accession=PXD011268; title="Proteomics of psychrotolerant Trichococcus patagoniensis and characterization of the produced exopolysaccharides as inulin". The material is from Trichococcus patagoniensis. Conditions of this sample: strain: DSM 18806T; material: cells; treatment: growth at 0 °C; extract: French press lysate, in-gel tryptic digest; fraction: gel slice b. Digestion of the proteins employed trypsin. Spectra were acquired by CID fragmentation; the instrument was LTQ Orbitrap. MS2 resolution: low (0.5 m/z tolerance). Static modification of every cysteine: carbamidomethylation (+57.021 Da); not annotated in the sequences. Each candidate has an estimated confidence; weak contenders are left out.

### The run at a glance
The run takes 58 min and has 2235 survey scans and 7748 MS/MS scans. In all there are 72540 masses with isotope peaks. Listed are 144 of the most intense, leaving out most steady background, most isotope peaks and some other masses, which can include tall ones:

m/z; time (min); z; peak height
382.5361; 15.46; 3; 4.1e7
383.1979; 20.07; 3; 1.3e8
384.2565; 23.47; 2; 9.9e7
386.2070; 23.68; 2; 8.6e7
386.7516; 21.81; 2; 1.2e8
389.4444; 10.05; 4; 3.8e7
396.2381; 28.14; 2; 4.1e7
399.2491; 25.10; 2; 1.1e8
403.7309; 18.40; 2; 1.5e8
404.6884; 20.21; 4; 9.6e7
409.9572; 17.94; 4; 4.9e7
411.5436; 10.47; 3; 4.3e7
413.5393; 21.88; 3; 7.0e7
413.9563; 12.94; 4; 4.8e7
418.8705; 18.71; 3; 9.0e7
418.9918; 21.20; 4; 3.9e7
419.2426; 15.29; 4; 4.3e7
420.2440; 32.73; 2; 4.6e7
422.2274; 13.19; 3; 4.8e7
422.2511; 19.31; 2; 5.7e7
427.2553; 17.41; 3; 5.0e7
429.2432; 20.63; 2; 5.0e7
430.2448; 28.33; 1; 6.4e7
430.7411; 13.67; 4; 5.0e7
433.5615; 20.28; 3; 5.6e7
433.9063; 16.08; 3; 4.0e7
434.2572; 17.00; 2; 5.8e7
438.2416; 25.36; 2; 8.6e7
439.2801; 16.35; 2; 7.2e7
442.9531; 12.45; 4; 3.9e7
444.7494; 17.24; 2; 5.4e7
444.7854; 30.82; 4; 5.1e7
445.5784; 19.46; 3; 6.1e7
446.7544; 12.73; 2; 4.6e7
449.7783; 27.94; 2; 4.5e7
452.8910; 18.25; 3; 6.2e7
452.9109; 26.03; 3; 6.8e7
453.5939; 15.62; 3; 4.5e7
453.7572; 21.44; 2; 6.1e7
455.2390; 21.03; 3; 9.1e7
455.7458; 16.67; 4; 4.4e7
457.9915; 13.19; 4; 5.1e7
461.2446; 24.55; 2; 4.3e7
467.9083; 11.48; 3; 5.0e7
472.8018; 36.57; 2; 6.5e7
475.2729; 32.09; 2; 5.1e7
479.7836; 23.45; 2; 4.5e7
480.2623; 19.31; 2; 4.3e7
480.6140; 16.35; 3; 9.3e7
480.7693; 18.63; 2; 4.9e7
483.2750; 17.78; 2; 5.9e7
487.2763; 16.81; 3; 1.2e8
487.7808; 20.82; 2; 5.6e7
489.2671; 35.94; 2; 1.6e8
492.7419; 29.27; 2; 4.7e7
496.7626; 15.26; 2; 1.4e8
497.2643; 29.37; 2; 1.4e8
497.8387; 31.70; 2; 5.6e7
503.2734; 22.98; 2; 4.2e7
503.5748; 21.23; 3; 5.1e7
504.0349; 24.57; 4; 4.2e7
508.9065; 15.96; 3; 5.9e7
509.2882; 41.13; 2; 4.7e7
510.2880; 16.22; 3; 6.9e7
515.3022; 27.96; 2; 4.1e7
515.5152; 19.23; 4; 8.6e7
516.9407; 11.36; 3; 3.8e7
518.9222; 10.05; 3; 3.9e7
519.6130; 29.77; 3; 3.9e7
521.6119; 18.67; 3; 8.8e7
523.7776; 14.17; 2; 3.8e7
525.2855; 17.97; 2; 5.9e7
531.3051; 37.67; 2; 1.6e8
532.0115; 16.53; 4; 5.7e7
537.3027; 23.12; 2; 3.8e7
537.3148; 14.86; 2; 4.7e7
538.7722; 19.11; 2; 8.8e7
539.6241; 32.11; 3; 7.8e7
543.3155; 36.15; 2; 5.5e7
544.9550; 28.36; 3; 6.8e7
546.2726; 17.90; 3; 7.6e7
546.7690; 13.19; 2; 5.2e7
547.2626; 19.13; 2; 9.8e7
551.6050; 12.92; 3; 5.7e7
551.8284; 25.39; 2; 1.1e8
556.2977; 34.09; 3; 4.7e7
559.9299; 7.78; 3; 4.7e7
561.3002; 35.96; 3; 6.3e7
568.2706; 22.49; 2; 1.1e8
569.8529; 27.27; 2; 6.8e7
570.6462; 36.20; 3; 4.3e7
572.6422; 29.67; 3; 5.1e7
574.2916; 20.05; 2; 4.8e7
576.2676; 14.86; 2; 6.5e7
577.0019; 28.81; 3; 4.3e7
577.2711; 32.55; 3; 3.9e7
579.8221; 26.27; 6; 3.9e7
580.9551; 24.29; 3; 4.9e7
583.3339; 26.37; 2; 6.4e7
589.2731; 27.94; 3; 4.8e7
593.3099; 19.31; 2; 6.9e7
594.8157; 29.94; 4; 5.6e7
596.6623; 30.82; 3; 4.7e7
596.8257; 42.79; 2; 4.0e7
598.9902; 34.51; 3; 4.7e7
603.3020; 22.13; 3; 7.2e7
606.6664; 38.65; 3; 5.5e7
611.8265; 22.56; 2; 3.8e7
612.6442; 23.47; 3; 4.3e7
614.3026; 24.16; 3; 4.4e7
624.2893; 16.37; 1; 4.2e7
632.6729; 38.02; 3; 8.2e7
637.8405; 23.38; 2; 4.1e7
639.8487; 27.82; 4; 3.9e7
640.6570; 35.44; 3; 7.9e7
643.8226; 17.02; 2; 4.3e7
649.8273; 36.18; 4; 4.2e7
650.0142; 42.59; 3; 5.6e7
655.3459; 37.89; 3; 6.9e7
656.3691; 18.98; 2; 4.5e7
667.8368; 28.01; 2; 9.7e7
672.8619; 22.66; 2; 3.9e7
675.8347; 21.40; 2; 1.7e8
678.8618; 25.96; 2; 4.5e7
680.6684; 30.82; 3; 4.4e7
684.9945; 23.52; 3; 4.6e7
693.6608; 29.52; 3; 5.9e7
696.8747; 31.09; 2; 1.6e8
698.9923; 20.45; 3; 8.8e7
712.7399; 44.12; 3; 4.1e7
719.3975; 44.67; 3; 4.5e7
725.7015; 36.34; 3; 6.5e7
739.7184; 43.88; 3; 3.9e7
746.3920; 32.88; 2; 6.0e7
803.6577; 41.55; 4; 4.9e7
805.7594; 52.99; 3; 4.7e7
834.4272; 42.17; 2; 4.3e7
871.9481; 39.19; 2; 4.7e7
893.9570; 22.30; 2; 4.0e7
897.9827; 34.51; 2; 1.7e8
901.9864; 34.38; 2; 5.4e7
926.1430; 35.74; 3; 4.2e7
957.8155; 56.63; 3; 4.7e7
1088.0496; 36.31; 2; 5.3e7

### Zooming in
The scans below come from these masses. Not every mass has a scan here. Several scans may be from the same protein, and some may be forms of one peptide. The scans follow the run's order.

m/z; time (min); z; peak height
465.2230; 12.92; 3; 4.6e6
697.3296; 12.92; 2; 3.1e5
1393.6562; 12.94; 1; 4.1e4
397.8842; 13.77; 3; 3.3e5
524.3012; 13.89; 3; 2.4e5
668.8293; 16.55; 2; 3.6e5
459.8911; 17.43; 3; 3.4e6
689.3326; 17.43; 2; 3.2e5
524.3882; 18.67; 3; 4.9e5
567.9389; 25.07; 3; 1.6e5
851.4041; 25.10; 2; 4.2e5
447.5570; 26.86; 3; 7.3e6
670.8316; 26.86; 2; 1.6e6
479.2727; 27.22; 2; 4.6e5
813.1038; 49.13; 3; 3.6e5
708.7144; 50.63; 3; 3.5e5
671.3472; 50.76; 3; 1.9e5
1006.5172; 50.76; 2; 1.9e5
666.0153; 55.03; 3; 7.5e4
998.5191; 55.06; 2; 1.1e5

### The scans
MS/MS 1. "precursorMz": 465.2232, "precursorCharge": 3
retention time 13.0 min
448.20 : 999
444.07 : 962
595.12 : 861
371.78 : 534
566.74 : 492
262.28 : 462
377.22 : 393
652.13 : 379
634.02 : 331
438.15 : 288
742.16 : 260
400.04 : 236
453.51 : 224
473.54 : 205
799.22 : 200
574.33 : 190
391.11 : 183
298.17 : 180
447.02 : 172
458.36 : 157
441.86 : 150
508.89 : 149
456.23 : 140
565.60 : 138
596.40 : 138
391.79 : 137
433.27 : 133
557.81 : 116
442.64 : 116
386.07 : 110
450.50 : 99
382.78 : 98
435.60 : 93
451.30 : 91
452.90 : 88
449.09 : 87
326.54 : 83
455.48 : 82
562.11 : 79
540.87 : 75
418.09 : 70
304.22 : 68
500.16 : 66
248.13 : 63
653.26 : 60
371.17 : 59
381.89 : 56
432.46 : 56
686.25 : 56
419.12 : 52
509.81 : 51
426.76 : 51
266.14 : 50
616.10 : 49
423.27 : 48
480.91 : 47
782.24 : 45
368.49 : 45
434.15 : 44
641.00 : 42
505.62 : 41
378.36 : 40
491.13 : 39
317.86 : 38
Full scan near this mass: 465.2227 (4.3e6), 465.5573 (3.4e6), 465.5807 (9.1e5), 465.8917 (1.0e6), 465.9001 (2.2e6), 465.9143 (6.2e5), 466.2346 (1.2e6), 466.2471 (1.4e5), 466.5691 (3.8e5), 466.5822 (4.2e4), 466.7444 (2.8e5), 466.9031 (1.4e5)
Sequence: LAHTTQFM[+15.9949]ADSR [0.99]
Protein: Peptide chain release factor 3 (prfC, A0A2T5IQZ9)
Marked peaks: y2 +SR = 262.28; y3 +D = 377.22; y4 +A = 448.20; y5 +M[+15.9949] = 595.12; y5^2+ = 298.17; y6 +F = 742.16; y6^2+ = 371.78; y7^2+ +Q = 435.60; b4 = 423.27; b6 +TQ = 652.13; b6^2+ = 326.54; b7 +F = 799.22; b7^2+ = 400.04; b8^2+ +M[+15.9949] = 473.54; b10^2+ +AD = 566.74; b7-18^2+ = 391.11; b10-18^2+ = 557.81; y3 isotope = 378.36; y4 isotope = 449.09; b6 isotope = 653.26

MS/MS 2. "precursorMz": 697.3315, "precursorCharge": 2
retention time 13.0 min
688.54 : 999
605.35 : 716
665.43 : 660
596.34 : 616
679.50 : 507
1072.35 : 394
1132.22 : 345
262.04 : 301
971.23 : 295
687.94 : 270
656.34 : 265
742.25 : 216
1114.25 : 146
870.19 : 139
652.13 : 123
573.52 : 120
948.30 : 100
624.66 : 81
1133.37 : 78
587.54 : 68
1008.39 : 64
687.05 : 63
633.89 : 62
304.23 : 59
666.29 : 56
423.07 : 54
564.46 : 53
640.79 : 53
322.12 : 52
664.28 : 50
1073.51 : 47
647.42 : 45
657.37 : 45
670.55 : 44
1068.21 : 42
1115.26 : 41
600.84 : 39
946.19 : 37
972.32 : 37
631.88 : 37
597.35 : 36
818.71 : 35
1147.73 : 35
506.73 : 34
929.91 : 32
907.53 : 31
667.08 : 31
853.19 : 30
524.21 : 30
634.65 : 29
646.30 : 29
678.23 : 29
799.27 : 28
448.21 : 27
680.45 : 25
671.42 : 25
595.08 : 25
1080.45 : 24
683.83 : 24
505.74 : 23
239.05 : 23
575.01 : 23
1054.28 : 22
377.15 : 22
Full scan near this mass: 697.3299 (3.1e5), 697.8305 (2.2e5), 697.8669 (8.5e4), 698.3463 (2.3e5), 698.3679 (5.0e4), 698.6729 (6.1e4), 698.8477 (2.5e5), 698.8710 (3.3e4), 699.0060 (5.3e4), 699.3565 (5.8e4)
Same neutral mass as scan 1, in a different charge state and at about the same time. The peaks in common include scan 1's b4, b6, b7, y2, y3, y5 and y6.
Sequence: LAHTTQFM[+15.9949]ADSR [0.99]
Protein: Peptide chain release factor 3 (prfC, A0A2T5IQZ9)
Marked peaks: y2 +SR = 262.04; y3 +D = 377.15; y5 +M[+15.9949]A = 595.08; y6 +F = 742.25; y7 +Q = 870.19; y8 +T = 971.23; y9 +T = 1072.35; y10^2+ +H = 605.35; b3 +LAH = 322.12; b4 +T = 423.07; b5 +T = 524.21; b6 +Q = 652.13; b7 +F = 799.27; b8 +M[+15.9949] = 946.19; b10 +AD = 1132.22; y7-17 = 853.19; y9-18 = 1054.28; y10-18^2+ = 596.34; b10-18 = 1114.25; precursor-18^2+ = 688.54; y8 isotope = 972.32; y9 isotope = 1073.51; b10 isotope = 1133.37

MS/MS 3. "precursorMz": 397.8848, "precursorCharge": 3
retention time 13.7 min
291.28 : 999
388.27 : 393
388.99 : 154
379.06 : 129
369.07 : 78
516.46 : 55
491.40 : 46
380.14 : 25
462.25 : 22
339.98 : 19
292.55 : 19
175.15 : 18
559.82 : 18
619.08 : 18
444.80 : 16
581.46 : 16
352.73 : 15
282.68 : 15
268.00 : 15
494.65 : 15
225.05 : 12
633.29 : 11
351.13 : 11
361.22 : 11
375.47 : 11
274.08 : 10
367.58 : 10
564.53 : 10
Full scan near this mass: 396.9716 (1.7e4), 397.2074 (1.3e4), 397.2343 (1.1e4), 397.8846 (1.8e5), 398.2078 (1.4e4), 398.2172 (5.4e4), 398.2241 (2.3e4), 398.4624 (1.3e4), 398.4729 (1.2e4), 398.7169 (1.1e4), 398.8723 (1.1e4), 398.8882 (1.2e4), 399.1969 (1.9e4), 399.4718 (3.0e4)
Sequence: no reliable match

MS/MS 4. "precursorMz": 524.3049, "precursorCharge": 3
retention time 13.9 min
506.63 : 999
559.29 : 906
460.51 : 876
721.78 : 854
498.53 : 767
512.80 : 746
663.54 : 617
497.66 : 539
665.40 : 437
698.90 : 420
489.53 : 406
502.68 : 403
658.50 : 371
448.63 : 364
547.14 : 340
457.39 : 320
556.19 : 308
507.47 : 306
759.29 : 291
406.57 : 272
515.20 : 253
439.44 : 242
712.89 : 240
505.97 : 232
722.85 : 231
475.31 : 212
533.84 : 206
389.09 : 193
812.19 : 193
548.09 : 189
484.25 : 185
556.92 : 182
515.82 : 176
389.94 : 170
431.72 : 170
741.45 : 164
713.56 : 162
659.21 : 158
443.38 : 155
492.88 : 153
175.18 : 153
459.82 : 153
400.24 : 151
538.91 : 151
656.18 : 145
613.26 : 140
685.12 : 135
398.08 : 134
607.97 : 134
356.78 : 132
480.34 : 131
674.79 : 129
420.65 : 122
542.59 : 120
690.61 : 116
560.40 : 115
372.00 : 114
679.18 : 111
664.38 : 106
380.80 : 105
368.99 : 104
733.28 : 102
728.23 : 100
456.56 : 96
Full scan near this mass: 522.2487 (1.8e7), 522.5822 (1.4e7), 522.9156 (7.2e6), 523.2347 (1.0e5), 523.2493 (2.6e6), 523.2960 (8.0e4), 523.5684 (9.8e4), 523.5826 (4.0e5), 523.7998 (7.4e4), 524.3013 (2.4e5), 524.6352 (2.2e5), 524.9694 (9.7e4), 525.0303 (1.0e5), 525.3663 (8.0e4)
Sequence: KLDKQQATVVAVDR [0.99]
Protein: DNA topoisomerase 3 (topB, A0A2T5ICN5)
Marked peaks: y1 +R = 175.18; y4 +AVD = 460.51; y5 +V = 559.29; y6 +V = 658.50; y11^2+ = 607.97; y12^2+ +D = 665.40; y13^2+ +L = 721.78; b5 = 613.26; b6 +Q = 741.45; b8^2+ +AT = 457.39; b10^2+ +VV = 556.19; b13^2+ +AVD = 698.90; y5 isotope = 560.40

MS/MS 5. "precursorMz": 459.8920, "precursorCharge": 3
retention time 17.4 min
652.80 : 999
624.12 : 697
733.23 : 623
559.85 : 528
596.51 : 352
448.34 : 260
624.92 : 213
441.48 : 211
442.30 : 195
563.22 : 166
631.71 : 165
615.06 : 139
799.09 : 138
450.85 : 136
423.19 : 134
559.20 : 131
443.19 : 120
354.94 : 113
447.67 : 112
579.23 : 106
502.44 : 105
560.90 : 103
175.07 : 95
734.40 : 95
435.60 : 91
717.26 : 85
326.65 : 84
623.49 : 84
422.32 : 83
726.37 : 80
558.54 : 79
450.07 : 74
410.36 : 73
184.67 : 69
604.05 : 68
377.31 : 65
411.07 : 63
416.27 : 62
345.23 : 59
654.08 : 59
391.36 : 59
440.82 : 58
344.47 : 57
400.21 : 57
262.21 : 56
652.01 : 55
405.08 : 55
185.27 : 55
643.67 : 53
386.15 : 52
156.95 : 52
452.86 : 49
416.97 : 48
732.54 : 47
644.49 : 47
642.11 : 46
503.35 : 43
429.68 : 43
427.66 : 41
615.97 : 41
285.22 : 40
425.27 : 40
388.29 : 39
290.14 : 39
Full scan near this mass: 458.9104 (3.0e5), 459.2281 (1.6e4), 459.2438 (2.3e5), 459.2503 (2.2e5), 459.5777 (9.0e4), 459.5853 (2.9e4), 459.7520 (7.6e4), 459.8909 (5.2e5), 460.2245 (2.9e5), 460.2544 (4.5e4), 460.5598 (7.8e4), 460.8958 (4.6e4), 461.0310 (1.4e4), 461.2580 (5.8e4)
Against scan 1, the neutral mass is about 15.99 Da lighter. The peaks in common include that scan's b4, b6^2+, b7^2+, y2 and y4. Shifted by that mass, divided by the ion's charge: scan 1's b10^2+ to 559.20, y5 to 579.23, y6 to 726.37, y7^2+ to 427.66.
Sequence: LAHTTQFMADSR [0.99]
Protein: Peptide chain release factor 3 (prfC, A0A2T5IQZ9)
Marked peaks: y1 +R = 175.07; y2 +S = 262.21; y4 +AD = 448.34; y5 +M = 579.23; y6 +F = 726.37; y7^2+ +Q = 427.66; y11^3+ = 422.32; b2 +LA = 185.27; b4 +HT = 423.19; b6^2+ +TQ = 326.65; b7^2+ +F = 400.21; b10^2+ +MAD = 559.20

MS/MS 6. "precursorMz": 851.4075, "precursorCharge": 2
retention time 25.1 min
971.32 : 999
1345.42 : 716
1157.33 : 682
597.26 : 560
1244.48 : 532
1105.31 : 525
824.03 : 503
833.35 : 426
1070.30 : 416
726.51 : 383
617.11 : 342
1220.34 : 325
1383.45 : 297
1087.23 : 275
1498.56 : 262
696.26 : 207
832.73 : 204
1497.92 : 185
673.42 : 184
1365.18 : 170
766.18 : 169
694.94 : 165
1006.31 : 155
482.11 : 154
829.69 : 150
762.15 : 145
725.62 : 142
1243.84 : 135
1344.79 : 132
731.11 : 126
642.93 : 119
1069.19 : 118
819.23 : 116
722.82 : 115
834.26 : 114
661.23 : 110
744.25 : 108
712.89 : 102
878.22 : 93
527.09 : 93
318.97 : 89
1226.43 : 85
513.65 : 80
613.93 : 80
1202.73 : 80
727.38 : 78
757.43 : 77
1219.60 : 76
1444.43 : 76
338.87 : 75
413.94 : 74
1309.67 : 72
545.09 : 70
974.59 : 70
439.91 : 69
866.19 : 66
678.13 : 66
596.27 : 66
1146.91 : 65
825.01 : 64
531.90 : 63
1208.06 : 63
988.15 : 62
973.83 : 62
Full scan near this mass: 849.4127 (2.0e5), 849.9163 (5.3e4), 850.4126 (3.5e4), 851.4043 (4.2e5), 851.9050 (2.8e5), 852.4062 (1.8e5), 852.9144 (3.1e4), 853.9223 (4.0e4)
Sequence: GISVTSSVM[+15.9949]QVDYDGK [0.99]
Protein: Peptide chain release factor 3 (prfC, A0A2T5IQZ9)
Marked peaks: y3 +DGK = 318.97; y4 +Y = 482.11; y5 +D = 597.26; y6 +V = 696.26; y7 +Q = 824.03; y8 +M[+15.9949] = 971.32; y9 +V = 1070.30; y10 +S = 1157.33; y11 +S = 1244.48; y12 +T = 1345.42; y12^2+ = 673.42; y13 +V = 1444.43; y13^2+ = 722.82; y14^2+ +S = 766.18; b6 = 545.09; b8 +SV = 731.11; b9 +M[+15.9949] = 878.22; b10 +Q = 1006.31; b11 +V = 1105.31; b12 +D = 1220.34; b13 +Y = 1383.45; b14 +D = 1498.56; y6-18 = 678.13; y11-18 = 1226.43; y14-18^2+ = 757.43; b4-18 = 338.87; b5-18 = 439.91; b6-18 = 527.09; b10-18 = 988.15; b11-18 = 1087.23; y7 isotope = 825.01

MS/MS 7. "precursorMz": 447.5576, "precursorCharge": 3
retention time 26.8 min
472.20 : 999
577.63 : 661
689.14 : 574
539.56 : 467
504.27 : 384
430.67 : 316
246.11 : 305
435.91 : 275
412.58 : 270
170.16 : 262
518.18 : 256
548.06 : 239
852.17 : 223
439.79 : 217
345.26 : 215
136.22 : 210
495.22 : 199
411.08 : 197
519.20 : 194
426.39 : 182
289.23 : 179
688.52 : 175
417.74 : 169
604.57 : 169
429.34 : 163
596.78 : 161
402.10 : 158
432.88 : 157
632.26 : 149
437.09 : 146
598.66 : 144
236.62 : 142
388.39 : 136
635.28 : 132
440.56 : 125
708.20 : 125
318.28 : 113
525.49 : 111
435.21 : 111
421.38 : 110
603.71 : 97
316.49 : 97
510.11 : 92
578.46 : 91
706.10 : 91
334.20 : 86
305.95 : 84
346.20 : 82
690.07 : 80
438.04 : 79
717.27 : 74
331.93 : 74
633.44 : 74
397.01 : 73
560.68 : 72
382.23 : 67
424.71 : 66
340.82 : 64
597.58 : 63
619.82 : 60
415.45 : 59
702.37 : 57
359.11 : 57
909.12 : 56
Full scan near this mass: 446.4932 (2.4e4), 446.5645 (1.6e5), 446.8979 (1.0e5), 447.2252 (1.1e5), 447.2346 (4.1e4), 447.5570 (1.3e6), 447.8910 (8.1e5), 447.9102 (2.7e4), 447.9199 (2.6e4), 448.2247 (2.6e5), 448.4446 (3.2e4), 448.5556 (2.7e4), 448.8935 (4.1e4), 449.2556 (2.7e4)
Sequence: WFEDKYPEVK [0.99]
Protein: Peptide chain release factor 3 (prfC, A0A2T5IQZ9)
Marked peaks: y2 +VK = 246.11; y4 +PE = 472.20; y5 +Y = 635.28; y5^2+ = 318.28; y6^2+ +K = 382.23; y7^2+ +D = 439.79; y8^2+ +E = 504.27; y9^2+ +F = 577.63; b2 +WF = 334.20; b6-18^2+ = 426.39; b6^2+ or a3 = 435.21; imm. Y = 136.22

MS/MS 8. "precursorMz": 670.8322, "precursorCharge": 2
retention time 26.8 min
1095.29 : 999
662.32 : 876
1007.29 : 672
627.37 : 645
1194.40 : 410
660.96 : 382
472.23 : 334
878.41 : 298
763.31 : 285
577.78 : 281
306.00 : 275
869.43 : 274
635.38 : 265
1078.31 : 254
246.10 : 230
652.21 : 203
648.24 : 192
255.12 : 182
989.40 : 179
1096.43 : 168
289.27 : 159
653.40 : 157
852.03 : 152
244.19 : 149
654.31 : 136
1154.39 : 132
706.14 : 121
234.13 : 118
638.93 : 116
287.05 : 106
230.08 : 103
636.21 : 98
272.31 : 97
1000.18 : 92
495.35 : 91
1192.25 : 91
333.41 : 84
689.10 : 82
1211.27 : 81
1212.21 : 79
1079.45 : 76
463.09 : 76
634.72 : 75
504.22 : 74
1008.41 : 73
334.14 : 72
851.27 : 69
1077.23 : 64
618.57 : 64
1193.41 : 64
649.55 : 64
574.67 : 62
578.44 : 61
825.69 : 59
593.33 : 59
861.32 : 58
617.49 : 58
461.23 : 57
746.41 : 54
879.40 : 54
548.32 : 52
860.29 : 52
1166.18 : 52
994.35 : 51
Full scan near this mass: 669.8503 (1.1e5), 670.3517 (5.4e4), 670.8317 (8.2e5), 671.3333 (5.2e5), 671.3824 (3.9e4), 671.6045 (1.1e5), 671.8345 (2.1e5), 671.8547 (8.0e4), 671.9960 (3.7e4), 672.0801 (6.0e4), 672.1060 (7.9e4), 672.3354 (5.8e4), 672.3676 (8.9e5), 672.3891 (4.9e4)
Same neutral mass as scan 7, at another charge and at about the same time. Shared peaks include scan 7's b2, y2, y4, y5, y8^2+ and y9^2+.
Sequence: WFEDKYPEVK [0.99]
Protein: Peptide chain release factor 3 (prfC, A0A2T5IQZ9)
Marked peaks: y2 +VK = 246.10; y4 +PE = 472.23; y5 +Y = 635.38; y6 +K = 763.31; y7 +D = 878.41; y8 +E = 1007.29; y8^2+ = 504.22; y9 +F = 1154.39; y9^2+ = 577.78; b2 +WF = 334.14; b3 +E = 463.09; b5 +DK = 706.14; b6 +Y = 869.43; b8 +PE = 1095.29; b9 +V = 1194.40; y6-17 = 746.41; y7-18 = 860.29; y7-17 = 861.32; y8-18 = 989.40; y8-18^2+ = 495.35; b5-17 = 689.10; b6-18 = 851.27; b8-18 = 1077.23; b8-17 = 1078.31; a2 = 306.00; y5 isotope = 636.21; y7 isotope = 879.40; y8 isotope = 1008.41; b8-17 isotope = 1079.45; b8 isotope = 1096.43

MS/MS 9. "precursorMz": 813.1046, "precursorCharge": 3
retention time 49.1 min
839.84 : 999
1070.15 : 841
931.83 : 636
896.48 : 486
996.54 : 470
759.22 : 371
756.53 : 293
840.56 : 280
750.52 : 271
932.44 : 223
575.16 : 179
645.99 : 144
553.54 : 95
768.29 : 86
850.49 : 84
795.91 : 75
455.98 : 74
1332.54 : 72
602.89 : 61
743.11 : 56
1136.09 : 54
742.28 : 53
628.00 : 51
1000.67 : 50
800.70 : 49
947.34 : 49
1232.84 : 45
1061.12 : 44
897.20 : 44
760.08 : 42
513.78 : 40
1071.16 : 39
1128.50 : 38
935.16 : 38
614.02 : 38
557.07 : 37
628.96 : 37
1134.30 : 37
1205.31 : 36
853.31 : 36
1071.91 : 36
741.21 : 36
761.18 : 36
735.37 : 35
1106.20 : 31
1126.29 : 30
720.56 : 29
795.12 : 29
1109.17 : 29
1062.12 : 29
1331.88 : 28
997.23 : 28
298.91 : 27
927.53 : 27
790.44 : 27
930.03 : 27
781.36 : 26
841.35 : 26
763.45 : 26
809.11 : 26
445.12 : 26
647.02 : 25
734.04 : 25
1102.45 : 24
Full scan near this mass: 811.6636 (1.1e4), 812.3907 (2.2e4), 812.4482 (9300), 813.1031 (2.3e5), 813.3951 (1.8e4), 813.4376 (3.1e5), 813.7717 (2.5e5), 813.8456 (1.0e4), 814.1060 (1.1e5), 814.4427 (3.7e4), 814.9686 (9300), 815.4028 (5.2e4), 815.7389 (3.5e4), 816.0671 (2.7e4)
Sequence: GLQFEALPQFTPELFM[+15.9949]KVTPK [0.90]
Protein: Peptide chain release factor 3 (prfC, A0A2T5IQZ9)
Marked peaks: y14^2+ = 839.84; y15^2+ +L = 896.48; y16^2+ +A = 931.83; y17^2+ +E = 996.54; y18^2+ +F = 1070.15; y19^3+ +Q = 756.53; b3 +GLQ = 298.91; b5 +FE = 575.16; b6 +A = 645.99; b7 +L = 759.22; y19-18^3+ = 750.52; b7-18 = 741.21; b7-17 = 742.28; b6 isotope = 647.02; b7 isotope = 760.08

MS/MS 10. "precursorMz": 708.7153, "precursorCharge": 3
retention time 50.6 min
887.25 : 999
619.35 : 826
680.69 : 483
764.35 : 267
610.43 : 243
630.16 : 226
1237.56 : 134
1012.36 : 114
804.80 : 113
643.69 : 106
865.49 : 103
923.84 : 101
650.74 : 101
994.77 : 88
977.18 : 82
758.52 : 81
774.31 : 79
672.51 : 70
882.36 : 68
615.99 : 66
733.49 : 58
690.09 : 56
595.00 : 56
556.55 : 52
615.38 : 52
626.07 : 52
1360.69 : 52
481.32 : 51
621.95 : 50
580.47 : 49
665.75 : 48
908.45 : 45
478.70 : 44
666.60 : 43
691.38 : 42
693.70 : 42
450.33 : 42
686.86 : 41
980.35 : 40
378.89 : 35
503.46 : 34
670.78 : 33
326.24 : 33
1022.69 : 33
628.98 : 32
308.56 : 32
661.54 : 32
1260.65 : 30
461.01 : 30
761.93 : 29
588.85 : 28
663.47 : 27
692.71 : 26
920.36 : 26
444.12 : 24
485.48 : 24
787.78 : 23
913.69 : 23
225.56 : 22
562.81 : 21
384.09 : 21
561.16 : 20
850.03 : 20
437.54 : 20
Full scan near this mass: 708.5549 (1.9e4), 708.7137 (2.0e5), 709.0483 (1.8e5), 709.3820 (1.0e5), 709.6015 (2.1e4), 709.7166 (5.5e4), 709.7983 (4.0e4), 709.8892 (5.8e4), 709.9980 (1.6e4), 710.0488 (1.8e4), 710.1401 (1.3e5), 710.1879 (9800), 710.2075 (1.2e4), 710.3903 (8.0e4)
Sequence: KGLQFEALPQFTPELFMK [0.90]
Protein: Peptide chain release factor 3 (prfC, A0A2T5IQZ9)
Marked peaks: y6 = 764.35; y7 +T = 865.49; y8 +F = 1012.36; y10 +PQ = 1237.56; y10^2+ = 619.35; b7 = 774.31; b8 +L = 887.25; b11^2+ +PQF = 630.16; b12 +T = 1360.69; b12^2+ = 680.69; b16^2+ = 923.84; y10-18^2+ = 610.43

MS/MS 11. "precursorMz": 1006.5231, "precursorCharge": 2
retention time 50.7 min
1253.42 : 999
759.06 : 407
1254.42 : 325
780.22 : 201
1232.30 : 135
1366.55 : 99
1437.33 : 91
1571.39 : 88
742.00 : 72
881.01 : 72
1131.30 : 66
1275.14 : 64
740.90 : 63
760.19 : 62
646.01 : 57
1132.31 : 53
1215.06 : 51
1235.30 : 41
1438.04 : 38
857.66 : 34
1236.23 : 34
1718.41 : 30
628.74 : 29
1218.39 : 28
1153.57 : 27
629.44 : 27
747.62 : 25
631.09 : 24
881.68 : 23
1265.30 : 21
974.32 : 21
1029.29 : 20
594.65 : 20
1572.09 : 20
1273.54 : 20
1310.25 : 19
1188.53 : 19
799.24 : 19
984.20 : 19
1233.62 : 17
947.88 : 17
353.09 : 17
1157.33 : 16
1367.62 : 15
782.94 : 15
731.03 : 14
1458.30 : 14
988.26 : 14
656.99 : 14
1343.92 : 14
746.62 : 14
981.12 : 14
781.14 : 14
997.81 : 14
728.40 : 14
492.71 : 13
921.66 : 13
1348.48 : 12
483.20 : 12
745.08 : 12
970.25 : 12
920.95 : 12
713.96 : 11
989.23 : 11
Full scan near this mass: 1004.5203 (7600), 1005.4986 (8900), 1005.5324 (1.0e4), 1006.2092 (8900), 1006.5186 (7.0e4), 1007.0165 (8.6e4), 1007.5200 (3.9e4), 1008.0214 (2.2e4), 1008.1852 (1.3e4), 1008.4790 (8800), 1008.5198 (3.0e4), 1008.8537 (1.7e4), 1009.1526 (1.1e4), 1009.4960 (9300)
Sequence: GLQFEALPQFTPELFM[+15.9949]K [0.99]
Protein: Peptide chain release factor 3 (prfC, A0A2T5IQZ9)
Marked peaks: y6 = 780.22; y7 +T = 881.01; y10 +PQF = 1253.42; y11 +L = 1366.55; y12 +A = 1437.33; b6 = 646.01; b7 +L = 759.06; b10 +PQF = 1131.30; b11 +T = 1232.30; b14 +PEL = 1571.39; b15 +F = 1718.41; y10-18 = 1235.30; b7-18 = 740.90; b7-17 = 742.00; b7 isotope = 760.19; y6 isotope = 781.14; b10 isotope = 1132.31; y10 isotope = 1254.42; y11 isotope = 1367.62

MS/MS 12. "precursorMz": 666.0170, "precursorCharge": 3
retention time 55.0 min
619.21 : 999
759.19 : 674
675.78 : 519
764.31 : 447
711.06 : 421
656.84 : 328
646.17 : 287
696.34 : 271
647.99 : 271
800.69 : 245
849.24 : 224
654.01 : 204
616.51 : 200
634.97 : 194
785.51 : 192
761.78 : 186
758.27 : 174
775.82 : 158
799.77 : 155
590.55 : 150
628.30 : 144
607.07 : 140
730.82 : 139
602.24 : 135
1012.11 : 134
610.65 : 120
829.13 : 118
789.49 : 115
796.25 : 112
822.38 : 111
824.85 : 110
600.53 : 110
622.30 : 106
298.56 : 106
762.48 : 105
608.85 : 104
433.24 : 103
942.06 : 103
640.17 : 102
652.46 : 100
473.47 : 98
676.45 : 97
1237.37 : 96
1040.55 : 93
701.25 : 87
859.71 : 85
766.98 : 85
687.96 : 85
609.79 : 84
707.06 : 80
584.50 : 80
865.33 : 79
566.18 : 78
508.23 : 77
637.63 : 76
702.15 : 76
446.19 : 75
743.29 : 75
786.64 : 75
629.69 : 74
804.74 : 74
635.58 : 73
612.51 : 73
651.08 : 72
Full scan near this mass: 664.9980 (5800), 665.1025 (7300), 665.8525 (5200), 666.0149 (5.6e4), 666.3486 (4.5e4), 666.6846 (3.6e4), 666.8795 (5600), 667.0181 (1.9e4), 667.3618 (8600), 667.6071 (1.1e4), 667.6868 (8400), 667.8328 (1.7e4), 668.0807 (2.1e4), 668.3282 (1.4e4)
Against scan 11, the neutral mass is about 16.00 Da lighter. Recurring here: that scan's b6 and b7. Shifted by that mass: scan 11's y6 to 764.31, y7 to 865.33, y10 to 1237.37.
Sequence: GLQFEALPQFTPELFMK [0.99]
Protein: Peptide chain release factor 3 (prfC, A0A2T5IQZ9)
Marked peaks: y6 = 764.31; y7 +T = 865.33; y7^2+ = 433.24; y10 +PQF = 1237.37; y10^2+ = 619.21; y11^2+ +L = 675.78; y12^2+ +A = 711.06; y13^2+ +E = 775.82; y14^2+ +F = 849.24; b4 = 446.19; b6 +EA = 646.17; b7 +L = 759.19; b10^2+ +PQF = 566.18; b15^2+ = 859.71; b12-18^2+ or b12-17^2+ = 656.84

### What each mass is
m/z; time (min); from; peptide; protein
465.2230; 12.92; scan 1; LAHTTQFM[+15.9949]ADSR; prfC
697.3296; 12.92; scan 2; LAHTTQFM[+15.9949]ADSR; prfC
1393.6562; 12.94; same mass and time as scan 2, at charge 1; LAHTTQFM[+15.9949]ADSR; prfC
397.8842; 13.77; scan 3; unknown; -
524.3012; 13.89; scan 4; KLDKQQATVVAVDR; topB
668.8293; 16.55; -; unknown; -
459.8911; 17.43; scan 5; LAHTTQFMADSR; prfC
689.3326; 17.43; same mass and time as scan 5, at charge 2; LAHTTQFMADSR; prfC
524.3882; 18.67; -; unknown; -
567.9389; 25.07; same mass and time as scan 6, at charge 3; GISVTSSVM[+15.9949]QVDYDGK; prfC
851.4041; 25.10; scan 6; GISVTSSVM[+15.9949]QVDYDGK; prfC
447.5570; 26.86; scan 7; WFEDKYPEVK; prfC
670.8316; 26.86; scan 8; WFEDKYPEVK; prfC
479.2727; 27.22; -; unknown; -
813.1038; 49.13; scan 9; GLQFEALPQFTPELFM[+15.9949]KVTPK; prfC
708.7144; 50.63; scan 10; KGLQFEALPQFTPELFMK; prfC
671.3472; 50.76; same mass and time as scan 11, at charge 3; GLQFEALPQFTPELFM[+15.9949]K; prfC
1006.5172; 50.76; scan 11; GLQFEALPQFTPELFM[+15.9949]K; prfC
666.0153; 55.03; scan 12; GLQFEALPQFTPELFMK; prfC
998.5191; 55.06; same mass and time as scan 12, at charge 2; GLQFEALPQFTPELFMK; prfC

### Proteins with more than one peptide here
- Scans 1, 2, 5, 6, 7, 8, 9, 10, 11 and 12: 6 peptides of Peptide chain release factor 3 (prfC, A0A2T5IQZ9). These scans cover residues 66-81, 342-353, 384-405 and 511-520 of its 525 residues.